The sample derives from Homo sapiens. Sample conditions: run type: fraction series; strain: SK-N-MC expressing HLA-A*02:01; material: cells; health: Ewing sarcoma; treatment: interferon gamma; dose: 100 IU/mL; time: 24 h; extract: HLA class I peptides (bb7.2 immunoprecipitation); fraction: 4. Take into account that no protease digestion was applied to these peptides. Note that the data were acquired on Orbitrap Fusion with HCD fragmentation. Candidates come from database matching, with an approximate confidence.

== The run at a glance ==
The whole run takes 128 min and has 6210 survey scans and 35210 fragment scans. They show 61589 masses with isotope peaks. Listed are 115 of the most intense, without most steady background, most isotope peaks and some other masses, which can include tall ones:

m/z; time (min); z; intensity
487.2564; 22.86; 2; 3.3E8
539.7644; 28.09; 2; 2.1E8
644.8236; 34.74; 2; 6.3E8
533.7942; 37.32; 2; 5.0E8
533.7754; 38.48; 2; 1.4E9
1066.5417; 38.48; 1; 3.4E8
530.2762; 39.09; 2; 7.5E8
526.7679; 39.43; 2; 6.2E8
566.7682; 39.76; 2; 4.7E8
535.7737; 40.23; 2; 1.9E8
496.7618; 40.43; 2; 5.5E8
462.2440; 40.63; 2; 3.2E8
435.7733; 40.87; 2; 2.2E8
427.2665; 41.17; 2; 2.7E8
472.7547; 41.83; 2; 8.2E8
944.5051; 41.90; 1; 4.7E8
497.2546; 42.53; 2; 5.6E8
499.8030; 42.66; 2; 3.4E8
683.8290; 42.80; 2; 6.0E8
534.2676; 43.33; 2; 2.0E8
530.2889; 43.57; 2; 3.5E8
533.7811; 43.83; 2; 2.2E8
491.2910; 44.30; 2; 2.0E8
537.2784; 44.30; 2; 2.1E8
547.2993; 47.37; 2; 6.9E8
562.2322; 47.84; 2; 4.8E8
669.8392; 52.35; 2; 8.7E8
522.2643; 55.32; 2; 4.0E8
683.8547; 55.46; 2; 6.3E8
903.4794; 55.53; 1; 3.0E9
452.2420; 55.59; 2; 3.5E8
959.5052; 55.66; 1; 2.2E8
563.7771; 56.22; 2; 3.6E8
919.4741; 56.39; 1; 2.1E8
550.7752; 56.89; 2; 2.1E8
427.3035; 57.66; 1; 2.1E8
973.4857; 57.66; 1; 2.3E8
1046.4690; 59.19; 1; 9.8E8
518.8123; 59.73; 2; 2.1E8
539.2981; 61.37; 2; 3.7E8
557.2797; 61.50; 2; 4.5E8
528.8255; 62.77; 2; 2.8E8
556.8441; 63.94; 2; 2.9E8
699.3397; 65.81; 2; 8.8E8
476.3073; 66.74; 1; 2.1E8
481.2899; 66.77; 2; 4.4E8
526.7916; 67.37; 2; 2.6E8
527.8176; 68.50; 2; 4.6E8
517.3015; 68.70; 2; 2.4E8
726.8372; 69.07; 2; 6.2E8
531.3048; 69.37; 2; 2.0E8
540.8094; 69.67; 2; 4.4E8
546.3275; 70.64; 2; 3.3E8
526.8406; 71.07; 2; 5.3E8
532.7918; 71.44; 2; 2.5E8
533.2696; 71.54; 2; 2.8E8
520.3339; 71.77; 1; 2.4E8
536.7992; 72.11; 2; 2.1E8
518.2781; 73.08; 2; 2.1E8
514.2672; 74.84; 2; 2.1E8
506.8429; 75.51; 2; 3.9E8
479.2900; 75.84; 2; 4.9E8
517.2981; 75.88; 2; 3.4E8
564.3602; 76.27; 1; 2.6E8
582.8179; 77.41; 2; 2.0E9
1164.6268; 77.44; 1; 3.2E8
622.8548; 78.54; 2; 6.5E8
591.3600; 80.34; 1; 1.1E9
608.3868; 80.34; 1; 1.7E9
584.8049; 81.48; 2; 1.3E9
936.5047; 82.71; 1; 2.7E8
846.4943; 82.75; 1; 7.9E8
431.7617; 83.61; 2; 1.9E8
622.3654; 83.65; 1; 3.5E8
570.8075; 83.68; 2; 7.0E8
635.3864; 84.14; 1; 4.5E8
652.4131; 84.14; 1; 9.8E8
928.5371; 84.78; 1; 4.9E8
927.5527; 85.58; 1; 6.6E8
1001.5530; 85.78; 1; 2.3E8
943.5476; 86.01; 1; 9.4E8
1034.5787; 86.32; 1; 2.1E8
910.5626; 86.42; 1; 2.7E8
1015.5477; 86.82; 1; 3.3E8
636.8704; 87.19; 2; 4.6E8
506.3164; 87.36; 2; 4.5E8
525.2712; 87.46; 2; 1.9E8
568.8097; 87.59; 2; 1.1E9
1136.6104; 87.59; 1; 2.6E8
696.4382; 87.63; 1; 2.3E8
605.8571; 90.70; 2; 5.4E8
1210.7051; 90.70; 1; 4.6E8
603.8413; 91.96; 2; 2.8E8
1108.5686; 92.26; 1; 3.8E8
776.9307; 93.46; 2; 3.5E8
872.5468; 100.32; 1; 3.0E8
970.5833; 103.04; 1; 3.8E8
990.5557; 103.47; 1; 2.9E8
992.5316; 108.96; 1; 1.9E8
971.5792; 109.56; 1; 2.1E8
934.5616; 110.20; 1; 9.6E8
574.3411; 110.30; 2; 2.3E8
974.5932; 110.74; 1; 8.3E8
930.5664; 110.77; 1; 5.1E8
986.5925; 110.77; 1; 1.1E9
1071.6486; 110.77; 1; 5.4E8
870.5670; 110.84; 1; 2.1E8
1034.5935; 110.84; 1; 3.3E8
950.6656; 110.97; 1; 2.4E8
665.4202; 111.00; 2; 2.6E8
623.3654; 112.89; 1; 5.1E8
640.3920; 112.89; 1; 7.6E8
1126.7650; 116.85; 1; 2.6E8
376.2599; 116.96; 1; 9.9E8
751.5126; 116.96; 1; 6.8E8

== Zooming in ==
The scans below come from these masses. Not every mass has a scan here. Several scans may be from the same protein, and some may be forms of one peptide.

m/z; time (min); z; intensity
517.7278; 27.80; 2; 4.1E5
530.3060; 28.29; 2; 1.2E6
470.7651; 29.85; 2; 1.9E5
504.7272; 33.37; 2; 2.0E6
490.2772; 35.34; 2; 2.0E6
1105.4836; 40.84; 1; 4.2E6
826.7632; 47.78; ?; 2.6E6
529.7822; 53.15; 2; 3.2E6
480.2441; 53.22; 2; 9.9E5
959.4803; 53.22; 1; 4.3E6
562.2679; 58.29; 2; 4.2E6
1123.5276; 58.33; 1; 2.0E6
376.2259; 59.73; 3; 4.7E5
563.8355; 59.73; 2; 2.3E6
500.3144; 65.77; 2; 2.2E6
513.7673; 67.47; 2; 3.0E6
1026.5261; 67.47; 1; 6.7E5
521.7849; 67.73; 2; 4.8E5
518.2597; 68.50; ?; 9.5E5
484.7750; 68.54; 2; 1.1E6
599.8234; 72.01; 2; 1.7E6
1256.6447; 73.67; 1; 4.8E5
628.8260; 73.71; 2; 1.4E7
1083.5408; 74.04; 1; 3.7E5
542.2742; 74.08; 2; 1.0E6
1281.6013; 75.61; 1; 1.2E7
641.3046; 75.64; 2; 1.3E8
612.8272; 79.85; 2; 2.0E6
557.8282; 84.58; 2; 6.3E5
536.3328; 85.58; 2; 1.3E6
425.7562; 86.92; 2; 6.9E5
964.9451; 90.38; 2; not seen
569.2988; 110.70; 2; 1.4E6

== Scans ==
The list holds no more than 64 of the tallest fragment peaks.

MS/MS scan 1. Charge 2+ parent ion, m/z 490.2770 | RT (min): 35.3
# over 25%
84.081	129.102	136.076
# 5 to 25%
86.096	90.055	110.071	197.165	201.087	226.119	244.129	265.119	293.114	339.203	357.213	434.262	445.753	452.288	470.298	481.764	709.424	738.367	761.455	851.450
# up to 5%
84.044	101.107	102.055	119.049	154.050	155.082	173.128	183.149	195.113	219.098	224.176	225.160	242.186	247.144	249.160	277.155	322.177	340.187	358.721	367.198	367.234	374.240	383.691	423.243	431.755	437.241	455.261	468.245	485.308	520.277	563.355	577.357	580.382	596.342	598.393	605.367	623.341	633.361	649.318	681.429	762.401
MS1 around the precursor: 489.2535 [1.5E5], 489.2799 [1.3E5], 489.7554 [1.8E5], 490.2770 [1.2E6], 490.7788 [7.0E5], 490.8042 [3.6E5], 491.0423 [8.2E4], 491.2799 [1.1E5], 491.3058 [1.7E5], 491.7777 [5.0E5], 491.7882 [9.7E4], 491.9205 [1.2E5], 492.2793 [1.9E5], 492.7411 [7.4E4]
Peak assignments:
- Imm-E-H2O, 84.044
- Imm-K-NH3, 84.081
- Imm-L/I, 86.096
- y_1, 90.055
- a_1, 101.107
- Imm-E, 102.055
- Imm-Y, 136.076
- y_2-H2O, 201.087
- y_2, 219.098
- b_2-H2O, 224.176
- b_2-NH3, 225.160
- b_2, 242.186
- b_3-H2O, 339.203
- b_3-NH3, 340.187
- b_3, 357.213
- b_7-NH3 2+, 437.241
- b_7 2+, 445.753
- internal LDKL, 470.298
- p-NH3 2+, 481.764
- b_4, 485.308
- internal DKLY, 520.277
- b_5-H2O, 580.382
- b_5, 598.393
- y_5, 623.341
- y_6, 738.367
- b_6, 761.455
- y_7, 851.450
Peptide candidates:
1. KLDKLYEA (very strong)
Protein: Cell division cycle protein 16 homolog (CDC16, Q13042)

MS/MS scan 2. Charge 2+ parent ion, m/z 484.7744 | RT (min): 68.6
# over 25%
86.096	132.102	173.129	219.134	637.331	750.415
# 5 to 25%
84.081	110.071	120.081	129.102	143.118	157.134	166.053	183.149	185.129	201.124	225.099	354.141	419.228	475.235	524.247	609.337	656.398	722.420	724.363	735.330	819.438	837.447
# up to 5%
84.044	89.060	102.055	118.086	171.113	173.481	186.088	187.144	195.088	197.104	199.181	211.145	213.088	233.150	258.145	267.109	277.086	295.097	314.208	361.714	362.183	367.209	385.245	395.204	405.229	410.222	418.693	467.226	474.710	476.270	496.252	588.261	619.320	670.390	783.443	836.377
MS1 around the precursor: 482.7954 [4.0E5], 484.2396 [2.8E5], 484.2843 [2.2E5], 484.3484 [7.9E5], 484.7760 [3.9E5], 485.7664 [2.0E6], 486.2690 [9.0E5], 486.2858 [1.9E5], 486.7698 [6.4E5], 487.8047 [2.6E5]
Peak assignments:
- Imm-E-H2O, 84.044
- Imm-L/I, 86.096
- Imm-E, 102.055
- Imm-H, 110.071
- y_1, 132.102
- a_2, 143.118
- b_2, 171.113
- internal SH-CO, 197.104
- y_2-H2O, 201.124
- y_2, 219.134
- internal SH, 225.099
- b_3, 258.145
- internal HE, 267.109
- y_3-H2O, 314.208
- internal SHE, 354.141
- a_4, 367.209
- b_4, 395.204
- b_8-H2O 2+, 410.222
- b_8 2+, 419.228
- internal ISHE, 467.226
- a_5, 496.252
- b_5, 524.247
- a_6, 609.337
- b_6-H2O, 619.320
- b_6, 637.331
- a_7, 722.420
- b_7, 750.415
- b_8-H2O, 819.438
- b_8, 837.447
Peptide candidates:
1. GISHELISL (very strong)
Protein: Interferon-induced GTP-binding protein Mx2 (MX2, P20592)

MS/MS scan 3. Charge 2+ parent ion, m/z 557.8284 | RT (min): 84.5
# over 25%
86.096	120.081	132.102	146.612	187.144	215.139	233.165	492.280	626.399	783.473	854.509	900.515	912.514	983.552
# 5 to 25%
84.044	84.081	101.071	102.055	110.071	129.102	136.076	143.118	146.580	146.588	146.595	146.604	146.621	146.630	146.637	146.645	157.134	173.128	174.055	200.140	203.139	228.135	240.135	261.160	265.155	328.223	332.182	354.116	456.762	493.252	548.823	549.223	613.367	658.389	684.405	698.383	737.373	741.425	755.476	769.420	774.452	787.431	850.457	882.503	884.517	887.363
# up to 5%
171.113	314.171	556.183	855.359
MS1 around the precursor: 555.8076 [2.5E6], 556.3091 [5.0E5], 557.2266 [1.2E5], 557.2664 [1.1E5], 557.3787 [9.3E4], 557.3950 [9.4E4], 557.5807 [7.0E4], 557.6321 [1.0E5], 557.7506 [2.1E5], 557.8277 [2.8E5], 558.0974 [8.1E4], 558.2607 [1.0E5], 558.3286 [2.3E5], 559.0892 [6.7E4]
Peak assignments:
- Imm-E-H2O, 84.044
- Imm-L/I, 86.096
- Imm-E, 102.055
- y_1, 132.102
- internal AV-CO, 143.118
- internal AV, 171.113
- a_2, 187.144
- y_2, 203.139
- b_2, 215.139
- y_3-H2O, 314.171
- b_3, 328.223
- y_3, 332.182
- b_8 2+, 456.762
- b_9 2+, 492.280
- p-H2O 2+, 548.823
- b_5, 613.367
- y_6, 658.389
- b_6, 684.405
- a_7, 755.476
- y_7-H2O, 769.420
- b_7, 783.473
- y_7, 787.431
- y_8-H2O, 882.503
- a_8, 884.517
- y_8, 900.515
- b_8, 912.514
- b_9, 983.552
Peptide candidates:
1. TLLERAVEAL (very strong)
Protein: Mitotic checkpoint serine/threonine-protein kinase BUB1 beta (BUB1B, O60566)

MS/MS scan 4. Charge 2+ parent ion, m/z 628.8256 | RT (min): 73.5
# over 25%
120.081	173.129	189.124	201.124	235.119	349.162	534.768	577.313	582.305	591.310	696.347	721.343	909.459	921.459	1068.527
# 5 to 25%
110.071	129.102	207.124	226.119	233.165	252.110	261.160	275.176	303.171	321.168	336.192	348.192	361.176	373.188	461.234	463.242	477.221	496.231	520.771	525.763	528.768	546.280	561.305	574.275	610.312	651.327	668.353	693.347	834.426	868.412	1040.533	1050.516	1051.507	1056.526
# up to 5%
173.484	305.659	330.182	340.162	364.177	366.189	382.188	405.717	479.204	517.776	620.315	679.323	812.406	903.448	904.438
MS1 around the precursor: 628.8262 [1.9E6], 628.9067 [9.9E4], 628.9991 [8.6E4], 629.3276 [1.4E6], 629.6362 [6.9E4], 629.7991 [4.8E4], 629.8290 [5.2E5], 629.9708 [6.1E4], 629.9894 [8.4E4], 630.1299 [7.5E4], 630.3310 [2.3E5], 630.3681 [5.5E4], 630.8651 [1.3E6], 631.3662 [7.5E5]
Peak assignments:
- Imm-H, 110.071
- Imm-F, 120.081
- a_2, 173.129
- y_2, 189.124
- b_2, 201.124
- internal PH-CO, 207.124
- internal PQ, 226.119
- internal LF-CO, 233.165
- internal PH, 235.119
- internal HN, 252.110
- internal LF, 261.160
- b_3-H2O, 330.182
- y_3, 336.192
- b_6-NH3 2+, 340.162
- b_3, 348.192
- internal PHN, 349.162
- internal PQF, 373.188
- internal FPH, 382.188
- b_8 2+, 461.234
- internal HNPQ, 477.221
- internal FPHN, 496.231
- b_9-H2O 2+, 525.763
- y_9 2+, 528.768
- b_9 2+, 534.768
- y_5, 561.305
- internal PHNPQ, 574.275
- b_5, 582.305
- b_10 2+, 591.310
- p-NH3 2+, 620.315
- a_6, 668.353
- b_6-NH3, 679.323
- b_6, 696.347
- internal PHNPQF, 721.343
- y_7, 812.406
- b_8-H2O, 903.448
- b_8-NH3, 904.438
- y_8, 909.459
- b_8, 921.459
- a_9, 1040.533
- b_9-H2O, 1050.516
- b_9-NH3, 1051.507
- y_9, 1056.526
- b_9, 1068.527
Peptide candidates:
1. SLFPHNPQFIG (very strong)
Protein: Ribosome production factor 1 (RPF1, Q9H9Y2)

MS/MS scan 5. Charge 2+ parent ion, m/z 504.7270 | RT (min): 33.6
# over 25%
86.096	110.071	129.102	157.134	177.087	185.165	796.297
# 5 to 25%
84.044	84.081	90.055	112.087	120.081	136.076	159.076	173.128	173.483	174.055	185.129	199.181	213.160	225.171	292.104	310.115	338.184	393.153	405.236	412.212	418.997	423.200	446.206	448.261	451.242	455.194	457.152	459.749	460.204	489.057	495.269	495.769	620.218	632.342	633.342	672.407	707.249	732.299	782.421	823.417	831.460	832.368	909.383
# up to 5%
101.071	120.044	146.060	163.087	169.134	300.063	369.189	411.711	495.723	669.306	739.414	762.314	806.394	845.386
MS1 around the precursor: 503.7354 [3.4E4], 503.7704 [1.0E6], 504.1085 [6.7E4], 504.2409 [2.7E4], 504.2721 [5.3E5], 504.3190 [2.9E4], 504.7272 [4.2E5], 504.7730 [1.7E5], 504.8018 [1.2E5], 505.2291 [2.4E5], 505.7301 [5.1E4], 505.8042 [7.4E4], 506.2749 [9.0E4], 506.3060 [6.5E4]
Peak assignments:
- Imm-L/I, 86.096
- y_1, 90.055
- Imm-H, 110.071
- Imm-Y, 136.076
- y_2-H2O, 159.076
- y_2, 177.087
- a_2, 185.165
- b_2, 213.160
- internal GDH, 310.115
- internal LGDH, 423.200
- y_8 2+, 455.194
- internal GDHM(+15.99), 457.152
- b_8 2+, 460.204
- p-H2O 2+, 495.723
- b_6, 669.306
- y_7-CH4SO, 732.299
- y_7, 796.297
- b_7, 832.368
- y_8-CH4SO, 845.386
- y_8, 909.383
Peptide candidates:
1. VLGDHM(+15.99)YSA (very strong)
Protein: Mitochondrial mRNA pseudouridine synthase RPUSD3 (RPUSD3, Q6P087)

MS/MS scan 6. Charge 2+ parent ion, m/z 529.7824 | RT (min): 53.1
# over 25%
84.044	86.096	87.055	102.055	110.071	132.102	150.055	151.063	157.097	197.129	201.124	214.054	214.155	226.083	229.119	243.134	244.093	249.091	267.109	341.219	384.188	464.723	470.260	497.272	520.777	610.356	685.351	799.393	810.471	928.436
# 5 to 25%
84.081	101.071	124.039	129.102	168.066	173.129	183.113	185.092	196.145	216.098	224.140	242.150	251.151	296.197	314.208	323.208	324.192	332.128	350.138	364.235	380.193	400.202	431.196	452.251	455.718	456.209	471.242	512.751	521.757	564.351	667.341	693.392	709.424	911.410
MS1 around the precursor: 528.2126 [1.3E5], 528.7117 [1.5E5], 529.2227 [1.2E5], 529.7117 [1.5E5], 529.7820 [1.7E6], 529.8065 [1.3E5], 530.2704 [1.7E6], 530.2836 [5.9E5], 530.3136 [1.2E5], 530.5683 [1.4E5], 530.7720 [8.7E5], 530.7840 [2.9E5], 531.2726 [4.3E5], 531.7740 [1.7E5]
Peak assignments:
- Imm-E-H2O, 84.044
- Imm-L/I, 86.096
- Imm-E, 102.055
- Imm-H, 110.071
- b_2-CH4SO, 185.092
- y_2-H2O, 229.119
- b_2, 249.091
- internal TVL-H2O, 296.197
- internal TVL, 314.208
- b_3-H2O, 332.128
- b_3, 350.138
- internal LLH, 364.235
- internal LHE, 380.193
- y_3, 384.188
- b_4-H2O, 431.196
- b_8 2+, 471.242
- y_4, 497.272
- p-H2O 2+, 520.777
- y_5, 610.356
- y_6, 709.424
- y_7, 810.471
Peptide candidates:
1. TM(+15.99)TVLLHEV (very strong)
Protein: Zinc transporter SLC39A7 (SLC39A7, Q92504)
Another precursor seems to contribute: QLVESQNEL, 2+, precursor 530.27. Ions: y_1 132.102, b_2 242.150, b_3 341.219, b_4 470.260, b_6 685.351, b_7 799.393, b_8 928.436

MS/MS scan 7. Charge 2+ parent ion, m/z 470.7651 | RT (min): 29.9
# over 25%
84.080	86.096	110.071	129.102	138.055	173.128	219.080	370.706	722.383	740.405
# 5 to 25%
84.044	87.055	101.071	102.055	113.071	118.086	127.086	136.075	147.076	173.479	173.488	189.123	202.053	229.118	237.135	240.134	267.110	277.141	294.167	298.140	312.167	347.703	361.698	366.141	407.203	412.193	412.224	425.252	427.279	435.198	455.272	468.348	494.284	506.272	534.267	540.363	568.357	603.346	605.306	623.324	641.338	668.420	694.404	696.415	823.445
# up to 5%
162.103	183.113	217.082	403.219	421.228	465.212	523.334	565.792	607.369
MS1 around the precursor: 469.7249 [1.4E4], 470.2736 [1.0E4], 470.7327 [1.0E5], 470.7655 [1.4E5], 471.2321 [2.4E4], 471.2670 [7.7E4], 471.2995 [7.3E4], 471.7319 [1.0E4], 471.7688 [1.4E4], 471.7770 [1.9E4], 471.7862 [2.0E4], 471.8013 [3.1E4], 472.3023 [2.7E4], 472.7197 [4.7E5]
Peak assignments:
- Imm-E-H2O, 84.044
- Imm-L/I, 86.096
- Imm-E, 102.055
- Imm-H, 110.071
- y_1, 118.086
- a_2, 173.128
- b_2-H2O, 183.113
- y_2-H2O, 229.118
- b_6 2+, 347.703
- y_6-H2O 2+, 361.698
- y_6 2+, 370.706
- b_7-H2O 2+, 403.219
- b_7 2+, 412.224
- b_4, 494.284
- y_5, 603.346
- b_5, 607.369
- b_6, 694.404
- y_6, 740.405
- b_7, 823.445
Peptide candidates:
1. SLHRISEV (strong)
Protein: Isoleucine--tRNA ligase, cytoplasmic (IARS1, P41252)

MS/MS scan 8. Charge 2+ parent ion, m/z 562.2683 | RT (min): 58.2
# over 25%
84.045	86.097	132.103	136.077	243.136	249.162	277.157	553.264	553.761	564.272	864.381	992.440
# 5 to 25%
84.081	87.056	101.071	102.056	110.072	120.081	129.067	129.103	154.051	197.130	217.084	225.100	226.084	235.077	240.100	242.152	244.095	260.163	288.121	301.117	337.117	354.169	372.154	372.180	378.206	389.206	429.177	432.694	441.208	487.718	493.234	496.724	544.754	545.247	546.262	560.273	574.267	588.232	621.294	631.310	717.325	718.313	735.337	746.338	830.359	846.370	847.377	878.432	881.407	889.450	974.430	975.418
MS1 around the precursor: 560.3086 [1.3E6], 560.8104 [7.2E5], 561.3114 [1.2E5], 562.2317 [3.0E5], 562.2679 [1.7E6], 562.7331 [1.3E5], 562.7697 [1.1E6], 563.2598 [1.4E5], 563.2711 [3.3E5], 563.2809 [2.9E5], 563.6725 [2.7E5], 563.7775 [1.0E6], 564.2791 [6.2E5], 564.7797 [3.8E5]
Peak assignments:
- Imm-E-H2O, 84.045
- Imm-L/I, 86.097
- Imm-N, 87.056
- Imm-Q, 101.071
- Imm-E, 102.056
- internal AG, 129.067
- y_1, 132.103
- Imm-Y, 136.077
- internal TD, 217.084
- internal NE-H2O, 226.084
- y_2-H2O, 242.152
- y_2-NH3, 243.136
- internal NE, 244.095
- a_2, 249.162
- y_2, 260.163
- b_2, 277.157
- internal TDA, 288.121
- internal GNE, 301.117
- internal NEQ, 372.154
- y_3-NH3, 372.180
- b_3, 378.206
- y_3, 389.206
- internal GNEQ, 429.177
- b_4, 493.234
- b_5-H2O, 546.262
- p-H2O 2+, 553.264
- p-NH3 2+, 553.761
- y_5, 560.273
- b_5, 564.272
- b_6, 621.294
- y_6, 631.310
- b_7-H2O, 717.325
- b_7-NH3, 718.313
- b_7, 735.337
- y_7, 746.338
- y_8-NH3, 830.359
- b_8-H2O, 846.370
- b_8, 864.381
- b_9-H2O, 974.430
- b_9-NH3, 975.418
- b_9, 992.440
Peptide candidates:
1. YLTDAGNEQI (very strong)
Protein: Importin subunit alpha-3 (KPNA4, O00629)

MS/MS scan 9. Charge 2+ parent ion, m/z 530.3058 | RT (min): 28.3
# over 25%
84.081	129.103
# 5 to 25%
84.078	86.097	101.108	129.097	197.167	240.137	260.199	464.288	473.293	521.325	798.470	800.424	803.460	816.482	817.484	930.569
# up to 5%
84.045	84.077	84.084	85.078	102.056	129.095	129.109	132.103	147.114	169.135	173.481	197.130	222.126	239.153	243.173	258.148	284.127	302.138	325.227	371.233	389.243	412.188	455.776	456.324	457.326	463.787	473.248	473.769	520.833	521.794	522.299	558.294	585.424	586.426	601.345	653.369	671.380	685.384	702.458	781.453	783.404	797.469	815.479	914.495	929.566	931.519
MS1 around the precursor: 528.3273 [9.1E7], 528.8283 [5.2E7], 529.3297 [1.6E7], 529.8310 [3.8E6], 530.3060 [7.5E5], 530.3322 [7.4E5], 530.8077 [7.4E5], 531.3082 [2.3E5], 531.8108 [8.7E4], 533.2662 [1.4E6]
Peak assignments:
- Imm-E-H2O, 84.045
- Imm-K-NH3, 84.081
- Imm-L/I, 86.097
- a_1, 101.108
- Imm-E, 102.056
- y_1, 132.103
- b_2-H2O, 239.153
- b_2-NH3, 240.137
- y_2-NH3, 243.173
- y_2, 260.199
- y_3-H2O, 371.233
- y_3, 389.243
- p-NH3 2+, 521.794
- p-NH3 2+ isotope, 522.299
- b_5, 558.294
- b_6-H2O, 653.369
- b_6, 671.380
- b_7-NH3, 783.404
- b_7, 800.424
- y_7, 803.460
- y_8-NH3, 914.495
- y_8, 931.519
Peptide candidates:
1. KQAETIEKL (very strong)
Protein: Zinc finger protein 277 (ZNF277, Q9NRM2)

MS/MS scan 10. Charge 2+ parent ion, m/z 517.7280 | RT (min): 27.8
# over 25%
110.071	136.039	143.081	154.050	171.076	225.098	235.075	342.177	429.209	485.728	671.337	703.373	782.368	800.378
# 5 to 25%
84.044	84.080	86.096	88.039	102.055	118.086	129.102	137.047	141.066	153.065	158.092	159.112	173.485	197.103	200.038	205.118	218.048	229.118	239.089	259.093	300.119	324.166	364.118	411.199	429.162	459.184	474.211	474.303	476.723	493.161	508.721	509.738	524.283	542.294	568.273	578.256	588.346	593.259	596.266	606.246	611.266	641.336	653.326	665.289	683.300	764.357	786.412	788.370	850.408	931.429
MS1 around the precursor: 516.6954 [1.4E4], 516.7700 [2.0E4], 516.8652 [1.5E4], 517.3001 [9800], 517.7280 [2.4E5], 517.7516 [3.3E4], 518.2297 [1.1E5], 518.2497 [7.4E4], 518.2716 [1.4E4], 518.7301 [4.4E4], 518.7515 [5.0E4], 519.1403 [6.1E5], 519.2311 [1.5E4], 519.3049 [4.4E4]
Peak assignments:
- Imm-E-H2O, 84.044
- Imm-L/I, 86.096
- Imm-E, 102.055
- Imm-H, 110.071
- y_1, 118.086
- b_2-CH4SO, 171.076
- internal SH-CO, 197.103
- y_2, 205.118
- internal SH, 225.098
- b_2, 235.075
- internal EE, 259.093
- b_3-CH4SO, 300.119
- y_3-H2O, 324.166
- y_3, 342.177
- b_3, 364.118
- y_4-H2O, 411.199
- b_4-CH4SO, 429.162
- y_4, 429.209
- b_8 2+, 459.184
- y_8 2+, 474.211
- p-CH4SO 2+, 485.728
- b_4, 493.161
- p-H2O 2+, 508.721
- y_5-H2O, 524.283
- y_5, 542.294
- b_5, 606.246
- y_6-H2O, 653.326
- y_6, 671.337
- y_7-H2O, 782.368
- y_7, 800.378
Peptide candidates:
1. SM(+15.99)EEISHSV (very strong)
Protein: CASP8-associated protein 2 (CASP8AP2, Q9UKL3)
Another precursor seems to contribute: NAM(+15.99)DNTVRV, 2+, precursor 518.25. Ions: y_4 474.303, y_5 588.346, y_6 703.373, y_7 850.408

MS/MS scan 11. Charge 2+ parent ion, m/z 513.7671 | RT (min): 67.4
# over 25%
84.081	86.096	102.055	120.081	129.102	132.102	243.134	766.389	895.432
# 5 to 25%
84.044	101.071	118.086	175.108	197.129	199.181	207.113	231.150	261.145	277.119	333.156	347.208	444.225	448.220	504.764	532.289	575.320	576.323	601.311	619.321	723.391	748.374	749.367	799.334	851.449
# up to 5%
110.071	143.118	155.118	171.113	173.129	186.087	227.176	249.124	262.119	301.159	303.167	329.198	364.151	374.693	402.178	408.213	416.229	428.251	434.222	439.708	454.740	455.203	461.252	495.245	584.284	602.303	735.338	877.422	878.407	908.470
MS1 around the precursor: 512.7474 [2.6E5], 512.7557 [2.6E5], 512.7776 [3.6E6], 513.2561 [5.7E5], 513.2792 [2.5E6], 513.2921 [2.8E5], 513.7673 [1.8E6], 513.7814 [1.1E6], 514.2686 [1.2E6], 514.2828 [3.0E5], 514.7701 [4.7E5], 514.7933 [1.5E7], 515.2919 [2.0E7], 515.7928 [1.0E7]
Peak assignments:
- Imm-E-H2O, 84.044
- Imm-K-NH3, 84.081
- Imm-L/I, 86.096
- Imm-E, 102.055
- Imm-F, 120.081
- y_1, 132.102
- internal NA, 186.087
- y_2-H2O, 243.134
- internal FE-CO, 249.124
- y_2, 261.145
- internal FN, 262.119
- internal FE, 277.119
- b_6-H2O 2+, 301.159
- b_3-H2O, 329.198
- internal AFN, 333.156
- b_3, 347.208
- internal SFE, 364.151
- b_7-H2O 2+, 374.693
- y_3, 408.213
- b_8-NH3 2+, 439.708
- b_4-NH3, 444.225
- b_8 2+, 448.220
- b_4, 461.252
- y_4, 495.245
- p-H2O 2+, 504.764
- b_5, 532.289
- b_6-H2O, 601.311
- b_6, 619.321
- b_7-H2O, 748.374
- b_7-NH3, 749.367
- b_7, 766.389
- b_8-H2O, 877.422
- b_8-NH3, 878.407
- b_8, 895.432
Peptide candidates:
1. KAFNASFEL (very strong)
Protein: Bridge-like lipid transfer protein family member 3B (BLTP3B, A0JNW5)

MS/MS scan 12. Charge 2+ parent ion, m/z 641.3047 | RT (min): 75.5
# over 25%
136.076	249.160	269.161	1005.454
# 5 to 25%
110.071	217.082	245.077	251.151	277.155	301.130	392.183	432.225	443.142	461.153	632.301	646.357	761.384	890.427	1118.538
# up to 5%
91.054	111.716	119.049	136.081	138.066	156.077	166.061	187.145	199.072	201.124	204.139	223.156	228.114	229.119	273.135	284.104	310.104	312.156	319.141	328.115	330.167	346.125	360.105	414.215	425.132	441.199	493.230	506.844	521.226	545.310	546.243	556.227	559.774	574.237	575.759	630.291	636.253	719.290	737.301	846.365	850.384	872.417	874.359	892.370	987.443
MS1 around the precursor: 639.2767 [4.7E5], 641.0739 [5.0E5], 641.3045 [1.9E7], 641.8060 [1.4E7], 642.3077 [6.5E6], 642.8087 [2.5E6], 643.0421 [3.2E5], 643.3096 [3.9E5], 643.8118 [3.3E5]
Peak assignments:
- Imm-H, 110.071
- Imm-Y, 136.076
- internal DT-H2O, 199.072
- internal LD-CO, 201.124
- internal DT, 217.082
- internal LD, 229.119
- internal DE, 245.077
- a_2, 249.160
- y_2-H2O, 251.151
- y_2, 269.161
- internal YH-CO, 273.135
- b_2, 277.155
- internal YH, 301.130
- internal DTI-H2O, 312.156
- internal EDT-H2O, 328.115
- internal DTI, 330.167
- internal EDT, 346.125
- internal DED, 360.105
- b_3, 392.183
- y_3-H2O, 414.215
- y_3, 432.225
- internal DEDT, 461.153
- a_4, 493.230
- b_4, 521.226
- y_4, 545.310
- y_9 2+, 559.774
- b_9 2+, 575.759
- p-H2O 2+, 632.301
- b_5, 636.253
- y_5, 646.357
- b_6-H2O, 719.290
- b_6, 737.301
- y_6, 761.384
- b_7, 850.384
- y_7-H2O, 872.417
- y_7, 890.427
- y_8-H2O, 987.443
- y_8, 1005.454
- y_9, 1118.538
Peptide candidates:
1. YLDEDTIYHL (very strong)
Protein: S-adenosylmethionine synthase isoform type-2 (MAT2A, P31153)

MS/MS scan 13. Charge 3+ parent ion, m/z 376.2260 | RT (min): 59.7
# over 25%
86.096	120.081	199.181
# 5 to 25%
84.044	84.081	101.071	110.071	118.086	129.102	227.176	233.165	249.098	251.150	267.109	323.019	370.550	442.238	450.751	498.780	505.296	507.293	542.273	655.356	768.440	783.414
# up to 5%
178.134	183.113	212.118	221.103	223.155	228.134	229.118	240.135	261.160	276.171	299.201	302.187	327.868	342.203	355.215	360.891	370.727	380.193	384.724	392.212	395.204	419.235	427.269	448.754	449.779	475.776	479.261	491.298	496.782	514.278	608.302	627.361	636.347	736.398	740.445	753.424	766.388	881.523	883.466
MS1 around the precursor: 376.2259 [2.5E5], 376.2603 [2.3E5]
Peak assignments:
- Imm-E-H2O, 84.044
- Imm-K-NH3, 84.081
- Imm-L/I, 86.096
- Imm-Q, 101.071
- Imm-H, 110.071
- y_1, 118.086
- Imm-F, 120.081
- a_2, 199.181
- internal HL-CO, 223.155
- b_2, 227.176
- y_2-H2O, 228.134
- y_2-NH3, 229.118
- internal LF-CO, 233.165
- y_4-NH3 2+, 240.135
- internal EH-H2O, 249.098
- internal HL, 251.150
- internal LF, 261.160
- internal EH, 267.109
- internal FK, 276.171
- y_3-NH3, 342.203
- p-NH3 3+, 370.550
- internal EHL, 380.193
- b_6 2+, 384.724
- internal KEH, 395.204
- y_7-NH3 2+, 442.238
- y_7 2+, 450.751
- y_4-NH3, 479.261
- b_8-NH3 2+, 496.782
- y_8-NH3 2+, 498.780
- b_8 2+, 505.296
- y_8 2+, 507.293
- internal FKEH, 542.273
- y_5-NH3, 608.302
- y_6-NH3, 736.398
- a_6, 740.445
- y_6, 753.424
- b_6, 768.440
- b_7, 881.523
- y_7-NH3, 883.466
Peptide candidates:
1. LLFKEHLQV (very strong)
Protein: Mitotic checkpoint serine/threonine-protein kinase BUB1 beta (BUB1B, O60566)

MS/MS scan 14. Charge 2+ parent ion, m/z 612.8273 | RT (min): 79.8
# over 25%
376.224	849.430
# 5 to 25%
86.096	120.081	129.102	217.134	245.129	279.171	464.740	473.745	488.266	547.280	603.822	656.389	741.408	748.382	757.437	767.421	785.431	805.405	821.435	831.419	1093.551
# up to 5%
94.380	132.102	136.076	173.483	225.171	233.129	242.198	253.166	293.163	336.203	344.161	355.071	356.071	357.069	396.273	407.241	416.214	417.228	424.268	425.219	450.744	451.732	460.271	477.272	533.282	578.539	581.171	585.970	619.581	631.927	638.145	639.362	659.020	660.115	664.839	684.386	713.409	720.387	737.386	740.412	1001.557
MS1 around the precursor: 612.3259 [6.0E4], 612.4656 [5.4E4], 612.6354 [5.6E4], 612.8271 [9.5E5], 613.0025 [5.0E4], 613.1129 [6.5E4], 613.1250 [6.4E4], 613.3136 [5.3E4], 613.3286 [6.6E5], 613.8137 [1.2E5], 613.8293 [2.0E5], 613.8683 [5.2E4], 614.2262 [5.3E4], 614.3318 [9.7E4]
Peak assignments:
- Imm-L/I, 86.096
- Imm-F, 120.081
- y_1, 132.102
- Imm-Y, 136.076
- internal PF-CO, 217.134
- a_2, 242.198
- internal PF, 245.129
- b_2-NH3, 253.166
- y_2, 279.171
- b_5 2+, 293.163
- y_3, 376.224
- b_7-H2O 2+, 416.214
- b_3, 417.228
- b_4-CH4SO, 424.268
- b_7 2+, 425.219
- a_4, 460.271
- b_8-H2O 2+, 464.740
- b_8 2+, 473.745
- y_4, 477.272
- b_4, 488.266
- b_9 2+, 547.280
- p-H2O 2+, 603.822
- b_6-CH4SO, 684.386
- a_6, 720.387
- y_6, 737.386
- b_6, 748.382
- b_7-CH4SO, 785.431
- a_7, 821.435
- b_7-H2O, 831.419
- b_7, 849.430
- b_9, 1093.551
Peptide candidates:
1. RLM(+15.99)APYTPFL (very strong)
Protein: Isoleucine--tRNA ligase, cytoplasmic (IARS1, P41252)

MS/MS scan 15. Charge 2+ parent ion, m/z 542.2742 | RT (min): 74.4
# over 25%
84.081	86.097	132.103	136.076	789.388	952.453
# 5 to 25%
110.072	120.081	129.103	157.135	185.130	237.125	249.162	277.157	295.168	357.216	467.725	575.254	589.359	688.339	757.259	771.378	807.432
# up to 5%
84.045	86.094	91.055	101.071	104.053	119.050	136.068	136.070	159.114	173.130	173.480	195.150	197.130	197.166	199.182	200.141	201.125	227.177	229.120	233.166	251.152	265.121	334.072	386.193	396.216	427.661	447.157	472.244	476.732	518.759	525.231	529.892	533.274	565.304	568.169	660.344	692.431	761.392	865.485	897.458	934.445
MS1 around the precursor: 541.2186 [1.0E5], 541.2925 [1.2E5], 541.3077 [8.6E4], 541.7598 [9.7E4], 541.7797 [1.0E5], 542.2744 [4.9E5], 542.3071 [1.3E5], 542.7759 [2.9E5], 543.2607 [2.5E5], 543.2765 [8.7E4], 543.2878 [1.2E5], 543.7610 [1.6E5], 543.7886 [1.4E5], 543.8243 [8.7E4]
Peak assignments:
- Imm-K-NH3, 84.081
- Imm-L/I, 86.097
- y_1, 132.103
- Imm-Y, 136.076
- internal LD-CO, 201.125
- internal LD, 229.120
- internal TY-CO, 237.125
- internal TY, 265.121
- y_2-H2O, 277.157
- y_2, 295.168
- internal DDC, 334.072
- b_3, 357.216
- b_7-H2O 2+, 386.193
- y_3, 396.216
- internal LDDC, 447.157
- b_8-H2O 2+, 467.725
- b_4, 472.244
- b_8 2+, 476.732
- p-H2O 2+, 533.274
- b_5, 575.254
- a_6, 660.344
- b_6, 688.339
- a_7, 761.392
- b_7-H2O, 771.378
- b_7, 789.388
- b_8-H2O, 934.445
- b_8, 952.453
Peptide candidates:
1. KLDDCITYI (very strong)
Protein: Conserved oligomeric Golgi complex subunit 3 (COG3, Q96JB2)

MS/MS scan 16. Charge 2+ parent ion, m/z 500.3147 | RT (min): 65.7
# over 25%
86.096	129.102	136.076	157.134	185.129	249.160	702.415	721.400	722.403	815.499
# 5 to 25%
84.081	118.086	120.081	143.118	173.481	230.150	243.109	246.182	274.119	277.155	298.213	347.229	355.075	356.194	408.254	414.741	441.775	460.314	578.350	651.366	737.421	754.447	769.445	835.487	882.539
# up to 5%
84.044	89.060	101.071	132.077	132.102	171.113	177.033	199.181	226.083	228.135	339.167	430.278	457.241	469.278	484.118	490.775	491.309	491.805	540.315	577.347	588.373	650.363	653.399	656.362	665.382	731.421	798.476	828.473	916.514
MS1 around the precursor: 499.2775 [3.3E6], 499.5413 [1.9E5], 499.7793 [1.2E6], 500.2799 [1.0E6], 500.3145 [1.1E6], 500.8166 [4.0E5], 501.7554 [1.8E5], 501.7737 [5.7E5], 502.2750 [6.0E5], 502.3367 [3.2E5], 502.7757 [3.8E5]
Peak assignments:
- Imm-Q-NH3, 84.044
- Imm-K-NH3, 84.081
- Imm-L/I, 86.096
- Imm-Q, 101.071
- y_1, 118.086
- a_2, 157.134
- b_2, 185.129
- internal TK, 230.150
- internal QN, 243.109
- y_2, 246.182
- b_3, 298.213
- y_3, 347.229
- internal LQN, 356.194
- y_7 2+, 408.254
- b_8 2+, 441.775
- internal LQNT, 457.241
- internal LLQN, 469.278
- p-H2O 2+, 491.309
- p-NH3 2+, 491.805
- b_6, 653.399
- y_6, 702.415
- b_7-NH3, 737.421
- b_7, 754.447
- y_7-NH3, 798.476
- y_7, 815.499
- b_8, 882.539
Peptide candidates:
1. LALLQNTKV (moderate)
Protein: All trans-polyprenyl-diphosphate synthase PDSS2 (PDSS2, Q86YH6), if the peptide is right

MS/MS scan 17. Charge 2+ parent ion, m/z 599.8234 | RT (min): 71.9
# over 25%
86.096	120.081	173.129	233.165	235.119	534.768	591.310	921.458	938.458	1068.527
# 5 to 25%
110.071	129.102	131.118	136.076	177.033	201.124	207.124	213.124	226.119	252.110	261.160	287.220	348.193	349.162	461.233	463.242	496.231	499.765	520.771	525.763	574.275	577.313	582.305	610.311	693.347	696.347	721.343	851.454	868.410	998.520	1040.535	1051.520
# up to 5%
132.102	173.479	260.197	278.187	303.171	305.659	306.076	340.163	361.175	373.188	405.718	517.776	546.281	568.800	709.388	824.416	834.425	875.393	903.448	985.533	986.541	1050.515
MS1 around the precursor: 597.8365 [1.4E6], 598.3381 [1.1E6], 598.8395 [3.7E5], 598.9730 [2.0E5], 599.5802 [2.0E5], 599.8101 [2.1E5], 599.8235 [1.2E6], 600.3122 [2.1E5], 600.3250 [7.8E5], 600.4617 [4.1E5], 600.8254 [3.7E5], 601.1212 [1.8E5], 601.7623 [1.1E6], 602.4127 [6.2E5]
Against scan 4, the neutral mass is about 58.00 Da lighter. Recurring here: that scan's b_2, b_3, b_5, b_6, b_8, b_8 2+, b_9 and b_9 2+. Moved by the same mass, divided by the ion's charge: scan 4's y_2 to 131.118 (y_1 here), y_3 to 278.187 (y_2 here), y_8 to 851.454 (y_7 here), y_9 to 998.520 (y_8 here), y_9 2+ to 499.765 (y_8 2+ here).
Peak assignments:
- Imm-L/I, 86.096
- Imm-H, 110.071
- Imm-F, 120.081
- y_1, 131.118
- a_2, 173.129
- b_2, 201.124
- internal PH-CO, 207.124
- internal PQ, 226.119
- internal LF-CO, 233.165
- internal PH, 235.119
- internal HN, 252.110
- internal LF, 261.160
- y_2, 278.187
- b_6-NH3 2+, 340.163
- b_3, 348.193
- internal PHN, 349.162
- internal PQF, 373.188
- b_8 2+, 461.233
- internal FPHN, 496.231
- y_8 2+, 499.765
- b_9-H2O 2+, 525.763
- b_9 2+, 534.768
- internal PHNPQ, 574.275
- b_5, 582.305
- p-NH3 2+, 591.310
- b_6, 696.347
- internal PHNPQF, 721.343
- y_7-NH3, 834.425
- y_7, 851.454
- b_8-H2O, 903.448
- b_8, 921.458
- y_8, 998.520
- a_9, 1040.535
- b_9-H2O, 1050.515
- b_9, 1068.527
Peptide candidates:
1. SLFPHNPQFI-(-0.98) (very strong)
Protein: Ribosome production factor 1 (RPF1, Q9H9Y2)

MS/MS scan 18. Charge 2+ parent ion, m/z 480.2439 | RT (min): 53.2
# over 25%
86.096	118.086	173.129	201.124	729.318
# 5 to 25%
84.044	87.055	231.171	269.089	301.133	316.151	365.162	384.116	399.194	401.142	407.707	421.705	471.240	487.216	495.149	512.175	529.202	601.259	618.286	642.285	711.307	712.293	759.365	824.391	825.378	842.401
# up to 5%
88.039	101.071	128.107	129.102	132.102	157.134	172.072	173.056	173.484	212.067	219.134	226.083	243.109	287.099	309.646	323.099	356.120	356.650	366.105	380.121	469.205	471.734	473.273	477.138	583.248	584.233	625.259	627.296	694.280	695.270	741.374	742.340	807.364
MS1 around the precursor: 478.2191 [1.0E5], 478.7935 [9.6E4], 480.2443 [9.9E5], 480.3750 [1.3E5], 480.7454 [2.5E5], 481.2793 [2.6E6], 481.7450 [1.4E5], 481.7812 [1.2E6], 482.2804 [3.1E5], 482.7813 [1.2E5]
Peak assignments:
- Imm-Q-NH3, 84.044
- Imm-L/I, 86.096
- Imm-N, 87.055
- Imm-D, 88.039
- Imm-Q, 101.071
- y_1, 118.086
- internal GN, 172.072
- internal DG, 173.056
- a_2, 173.129
- b_2, 201.124
- y_2, 231.171
- internal NQ, 243.109
- internal DGN, 287.099
- b_3, 316.151
- internal DGNN, 401.142
- b_5-H2O, 469.205
- p-H2O 2+, 471.240
- p-NH3 2+, 471.734
- y_4, 473.273
- b_5, 487.216
- b_6-H2O, 583.248
- b_6-NH3, 584.233
- b_6, 601.259
- b_7-H2O, 711.307
- b_7-NH3, 712.293
- b_7, 729.318
- y_7-NH3, 742.340
- y_7, 759.365
- b_8-H2O, 824.391
- b_8-NH3, 825.378
- b_8, 842.401
Peptide candidates:
1. SIDGNNQLV (very strong)
Protein: Eukaryotic translation initiation factor 2 subunit 2 (EIF2S2, P20042)

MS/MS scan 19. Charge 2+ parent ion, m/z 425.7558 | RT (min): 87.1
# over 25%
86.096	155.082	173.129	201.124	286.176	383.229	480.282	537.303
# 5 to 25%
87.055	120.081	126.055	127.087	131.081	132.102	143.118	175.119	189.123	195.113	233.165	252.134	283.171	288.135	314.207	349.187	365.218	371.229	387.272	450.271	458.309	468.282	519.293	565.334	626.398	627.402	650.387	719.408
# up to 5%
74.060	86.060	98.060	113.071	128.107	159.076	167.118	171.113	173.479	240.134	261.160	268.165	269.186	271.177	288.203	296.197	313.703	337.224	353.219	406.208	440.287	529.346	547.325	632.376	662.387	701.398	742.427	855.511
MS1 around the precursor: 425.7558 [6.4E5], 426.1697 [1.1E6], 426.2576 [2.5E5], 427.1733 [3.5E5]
Peak assignments:
- Imm-L/I, 86.096
- internal GP-CO, 127.087
- y_1, 132.102
- internal GP, 155.082
- internal PP-CO, 167.118
- y_2-H2O, 171.113
- a_2, 173.129
- y_2, 189.123
- internal PP, 195.113
- b_2, 201.124
- internal GPP, 252.134
- y_3-H2O, 268.165
- y_3, 286.176
- b_3-H2O, 296.197
- b_3, 314.207
- internal GPPP, 349.187
- b_4-H2O, 353.219
- y_4-H2O, 365.218
- b_4, 371.229
- y_4, 383.229
- a_5, 440.287
- b_5-H2O, 450.271
- b_5, 468.282
- y_5, 480.282
- y_6, 537.303
- b_6-H2O, 547.325
- b_6, 565.334
- y_7, 650.387
- b_7, 662.387
- b_8-H2O, 701.398
- b_8, 719.408
Peptide candidates:
1. SLLGPPPGL (very strong)
Protein: Cell cycle and apoptosis regulator protein 2 (CCAR2, Q8N163)

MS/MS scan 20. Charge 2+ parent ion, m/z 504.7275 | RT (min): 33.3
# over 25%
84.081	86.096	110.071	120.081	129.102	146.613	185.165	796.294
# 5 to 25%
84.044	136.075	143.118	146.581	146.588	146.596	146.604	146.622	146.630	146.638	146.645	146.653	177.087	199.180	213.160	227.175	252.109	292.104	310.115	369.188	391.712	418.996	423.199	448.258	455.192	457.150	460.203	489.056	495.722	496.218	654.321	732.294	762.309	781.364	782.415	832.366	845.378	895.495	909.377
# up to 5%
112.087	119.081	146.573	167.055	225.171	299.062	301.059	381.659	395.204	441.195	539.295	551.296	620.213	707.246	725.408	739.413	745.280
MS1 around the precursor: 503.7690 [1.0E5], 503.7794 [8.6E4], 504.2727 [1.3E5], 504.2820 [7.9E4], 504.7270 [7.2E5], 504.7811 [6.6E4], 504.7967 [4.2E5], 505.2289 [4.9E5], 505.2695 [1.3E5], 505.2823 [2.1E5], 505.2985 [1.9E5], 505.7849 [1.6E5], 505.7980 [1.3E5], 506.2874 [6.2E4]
Same precursor as scan 5 and at about the same time. Recurring here: that scan's b_2, b_7, b_8 2+, y_2, y_7, y_8 and y_8 2+.
Peak assignments:
- Imm-L/I, 86.096
- Imm-H, 110.071
- Imm-Y, 136.075
- y_2, 177.087
- a_2, 185.165
- b_2, 213.160
- internal GDH, 310.115
- internal LGDH, 423.199
- y_8 2+, 455.192
- internal GDHM(+15.99), 457.150
- b_8 2+, 460.203
- p-H2O 2+, 495.722
- p-NH3 2+, 496.218
- y_7-CH4SO, 732.294
- y_7, 796.294
- b_7, 832.366
- y_8-CH4SO, 845.378
- y_8, 909.377
Peptide candidates:
1. VLGDHM(+15.99)YSA (very strong)
Protein: Mitochondrial mRNA pseudouridine synthase RPUSD3 (RPUSD3, Q6P087)
Another precursor seems to contribute: ILKDGIHNV, 2+, precursor 504.80. Ions: b_2 227.175, y_3 369.188, y_5 539.295, y_6 654.321, y_7 782.415, y_8 895.495

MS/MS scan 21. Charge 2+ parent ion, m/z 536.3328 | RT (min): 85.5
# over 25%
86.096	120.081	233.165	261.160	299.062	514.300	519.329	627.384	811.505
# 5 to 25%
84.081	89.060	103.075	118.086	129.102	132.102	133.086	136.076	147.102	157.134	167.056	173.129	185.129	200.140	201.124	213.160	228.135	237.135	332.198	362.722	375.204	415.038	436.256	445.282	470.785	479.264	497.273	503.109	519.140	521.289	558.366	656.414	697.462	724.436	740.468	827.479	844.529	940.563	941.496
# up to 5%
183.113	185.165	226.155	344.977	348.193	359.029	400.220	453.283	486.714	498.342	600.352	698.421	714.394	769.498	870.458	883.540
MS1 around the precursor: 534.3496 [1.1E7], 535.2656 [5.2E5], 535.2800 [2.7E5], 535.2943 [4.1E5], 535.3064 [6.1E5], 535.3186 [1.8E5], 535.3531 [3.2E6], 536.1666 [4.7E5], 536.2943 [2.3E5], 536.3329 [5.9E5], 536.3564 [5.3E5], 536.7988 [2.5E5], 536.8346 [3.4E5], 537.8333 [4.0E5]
Peak assignments:
- Imm-L/I, 86.096
- Imm-F, 120.081
- y_1, 132.102
- internal LA-CO, 157.134
- internal LA, 185.129
- a_2, 233.165
- b_2, 261.160
- b_3, 332.198
- y_3-NH3, 400.220
- b_4, 445.282
- b_8 2+, 470.785
- y_4-NH3, 497.273
- y_4, 514.300
- b_5, 558.366
- y_5, 627.384
- y_6, 740.468
- b_8, 940.563
Peptide candidates:
1. FLAILPREI (very strong)
Protein: Zinc finger protein 496 (ZNF496, Q96IT1)

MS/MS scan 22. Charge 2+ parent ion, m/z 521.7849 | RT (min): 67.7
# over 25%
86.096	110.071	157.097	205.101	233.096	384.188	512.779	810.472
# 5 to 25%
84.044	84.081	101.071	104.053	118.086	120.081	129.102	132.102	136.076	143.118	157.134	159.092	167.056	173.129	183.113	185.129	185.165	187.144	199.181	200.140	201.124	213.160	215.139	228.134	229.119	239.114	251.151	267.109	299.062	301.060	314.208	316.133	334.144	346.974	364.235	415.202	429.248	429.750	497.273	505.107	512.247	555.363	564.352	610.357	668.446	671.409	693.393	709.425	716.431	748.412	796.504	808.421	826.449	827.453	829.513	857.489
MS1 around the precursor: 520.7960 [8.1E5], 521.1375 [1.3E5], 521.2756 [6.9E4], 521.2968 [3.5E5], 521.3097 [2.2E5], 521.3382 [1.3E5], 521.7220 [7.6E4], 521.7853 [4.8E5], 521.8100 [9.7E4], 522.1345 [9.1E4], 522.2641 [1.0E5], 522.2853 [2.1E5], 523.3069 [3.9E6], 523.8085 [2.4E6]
Compared with scan 6, the neutral mass is about 16.00 Da lighter. Recurring here: scan 6's y_3, y_4, y_5, y_6 and y_7. Shifted by that mass: that scan's b_2 to 233.096, b_3 to 334.144.
Peak assignments:
- Imm-E-H2O, 84.044
- Imm-L/I, 86.096
- Imm-M, 104.053
- Imm-H, 110.071
- y_1, 118.086
- internal TV-CO, 173.129
- internal TV-H2O, 183.113
- internal VL-CO, 185.165
- internal TV, 201.124
- a_2, 205.101
- internal VL, 213.160
- y_2-H2O, 229.119
- b_2, 233.096
- internal HE-CO, 239.114
- internal LH, 251.151
- internal HE, 267.109
- internal TVL, 314.208
- b_3-H2O, 316.133
- b_3, 334.144
- internal LLH, 364.235
- y_3, 384.188
- b_4-H2O, 415.202
- y_4, 497.273
- p-H2O 2+, 512.779
- y_5, 610.357
- y_6, 709.425
- y_7, 810.472
Peptide candidates:
1. TMTVLLHEV (very strong)
Protein: Zinc transporter SLC39A7 (SLC39A7, Q92504)

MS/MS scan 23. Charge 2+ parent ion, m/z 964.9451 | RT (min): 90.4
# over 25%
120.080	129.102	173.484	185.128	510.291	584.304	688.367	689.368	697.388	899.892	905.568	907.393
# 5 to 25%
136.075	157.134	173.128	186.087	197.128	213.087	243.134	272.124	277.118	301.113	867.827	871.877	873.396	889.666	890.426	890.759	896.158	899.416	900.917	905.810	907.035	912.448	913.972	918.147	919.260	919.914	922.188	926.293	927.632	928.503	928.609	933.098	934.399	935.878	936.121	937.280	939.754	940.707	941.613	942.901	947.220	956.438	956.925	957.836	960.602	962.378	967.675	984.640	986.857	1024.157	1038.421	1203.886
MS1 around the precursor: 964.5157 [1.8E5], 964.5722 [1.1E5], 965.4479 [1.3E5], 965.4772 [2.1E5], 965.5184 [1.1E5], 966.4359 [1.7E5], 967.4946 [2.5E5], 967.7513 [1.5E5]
Peak assignments: nothing assigned
Peptide candidates: none found

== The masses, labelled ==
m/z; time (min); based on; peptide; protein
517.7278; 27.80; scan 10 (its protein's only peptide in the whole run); SM(+15.99)EEISHSV; CASP8AP2 (rests on one peptide)
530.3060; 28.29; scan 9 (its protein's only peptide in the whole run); KQAETIEKL; ZNF277 (rests on one peptide)
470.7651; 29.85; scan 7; SLHRISEV; IARS1
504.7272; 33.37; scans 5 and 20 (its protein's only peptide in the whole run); VLGDHM(+15.99)YSA; RPUSD3 (rests on one peptide)
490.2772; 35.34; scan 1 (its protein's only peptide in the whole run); KLDKLYEA; CDC16 (rests on one peptide)
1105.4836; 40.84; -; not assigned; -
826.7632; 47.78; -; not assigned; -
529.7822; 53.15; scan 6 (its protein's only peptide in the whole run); TM(+15.99)TVLLHEV; SLC39A7 (rests on one peptide)
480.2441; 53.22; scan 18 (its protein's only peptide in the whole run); SIDGNNQLV; EIF2S2 (rests on one peptide)
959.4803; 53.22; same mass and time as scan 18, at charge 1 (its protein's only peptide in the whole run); SIDGNNQLV; EIF2S2 (rests on one peptide)
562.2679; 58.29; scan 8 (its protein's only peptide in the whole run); YLTDAGNEQI; KPNA4 (rests on one peptide)
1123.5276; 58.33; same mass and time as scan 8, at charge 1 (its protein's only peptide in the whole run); YLTDAGNEQI; KPNA4 (rests on one peptide)
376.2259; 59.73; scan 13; LLFKEHLQV; BUB1B
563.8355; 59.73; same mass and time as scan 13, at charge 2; LLFKEHLQV; BUB1B
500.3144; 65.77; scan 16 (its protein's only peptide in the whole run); LALLQNTKV (uncertain); PDSS2, if the peptide is right (rests on one peptide)
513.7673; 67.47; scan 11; KAFNASFEL; BLTP3B
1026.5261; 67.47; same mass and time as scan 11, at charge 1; KAFNASFEL; BLTP3B
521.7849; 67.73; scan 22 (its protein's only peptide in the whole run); TMTVLLHEV; SLC39A7 (rests on one peptide)
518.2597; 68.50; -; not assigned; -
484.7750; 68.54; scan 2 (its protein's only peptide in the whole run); GISHELISL; MX2 (rests on one peptide)
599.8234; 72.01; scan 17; SLFPHNPQFI-(-0.98); RPF1
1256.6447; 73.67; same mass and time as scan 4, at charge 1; SLFPHNPQFIG; RPF1
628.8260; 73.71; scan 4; SLFPHNPQFIG; RPF1
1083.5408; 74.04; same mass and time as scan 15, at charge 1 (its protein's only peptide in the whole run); KLDDCITYI; COG3 (rests on one peptide)
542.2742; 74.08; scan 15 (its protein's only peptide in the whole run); KLDDCITYI; COG3 (rests on one peptide)
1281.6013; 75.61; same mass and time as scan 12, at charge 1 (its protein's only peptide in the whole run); YLDEDTIYHL; MAT2A (rests on one peptide)
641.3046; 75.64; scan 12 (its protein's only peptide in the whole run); YLDEDTIYHL; MAT2A (rests on one peptide)
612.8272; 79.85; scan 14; RLM(+15.99)APYTPFL; IARS1
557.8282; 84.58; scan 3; TLLERAVEAL; BUB1B
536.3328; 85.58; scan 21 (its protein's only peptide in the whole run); FLAILPREI; ZNF496 (rests on one peptide)
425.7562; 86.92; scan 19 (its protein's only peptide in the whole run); SLLGPPPGL; CCAR2 (rests on one peptide)
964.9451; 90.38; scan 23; not assigned; -
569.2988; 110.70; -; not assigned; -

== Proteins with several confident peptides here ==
- Scans 3 and 13: 2 peptides of Mitotic checkpoint serine/threonine-protein kinase BUB1 beta (BUB1B, O60566). These scans cover residues 100-109 and 963-971 of its 1050 residues.
- Scans 4 and 17: 2 peptides of Ribosome production factor 1 (RPF1, Q9H9Y2). These scans cover residues 265-275 of its 349 residues.
- Scans 7 and 14: 2 peptides of Isoleucine--tRNA ligase, cytoplasmic (IARS1, P41252). These scans cover residues 516-523 and 767-776 of its 1262 residues.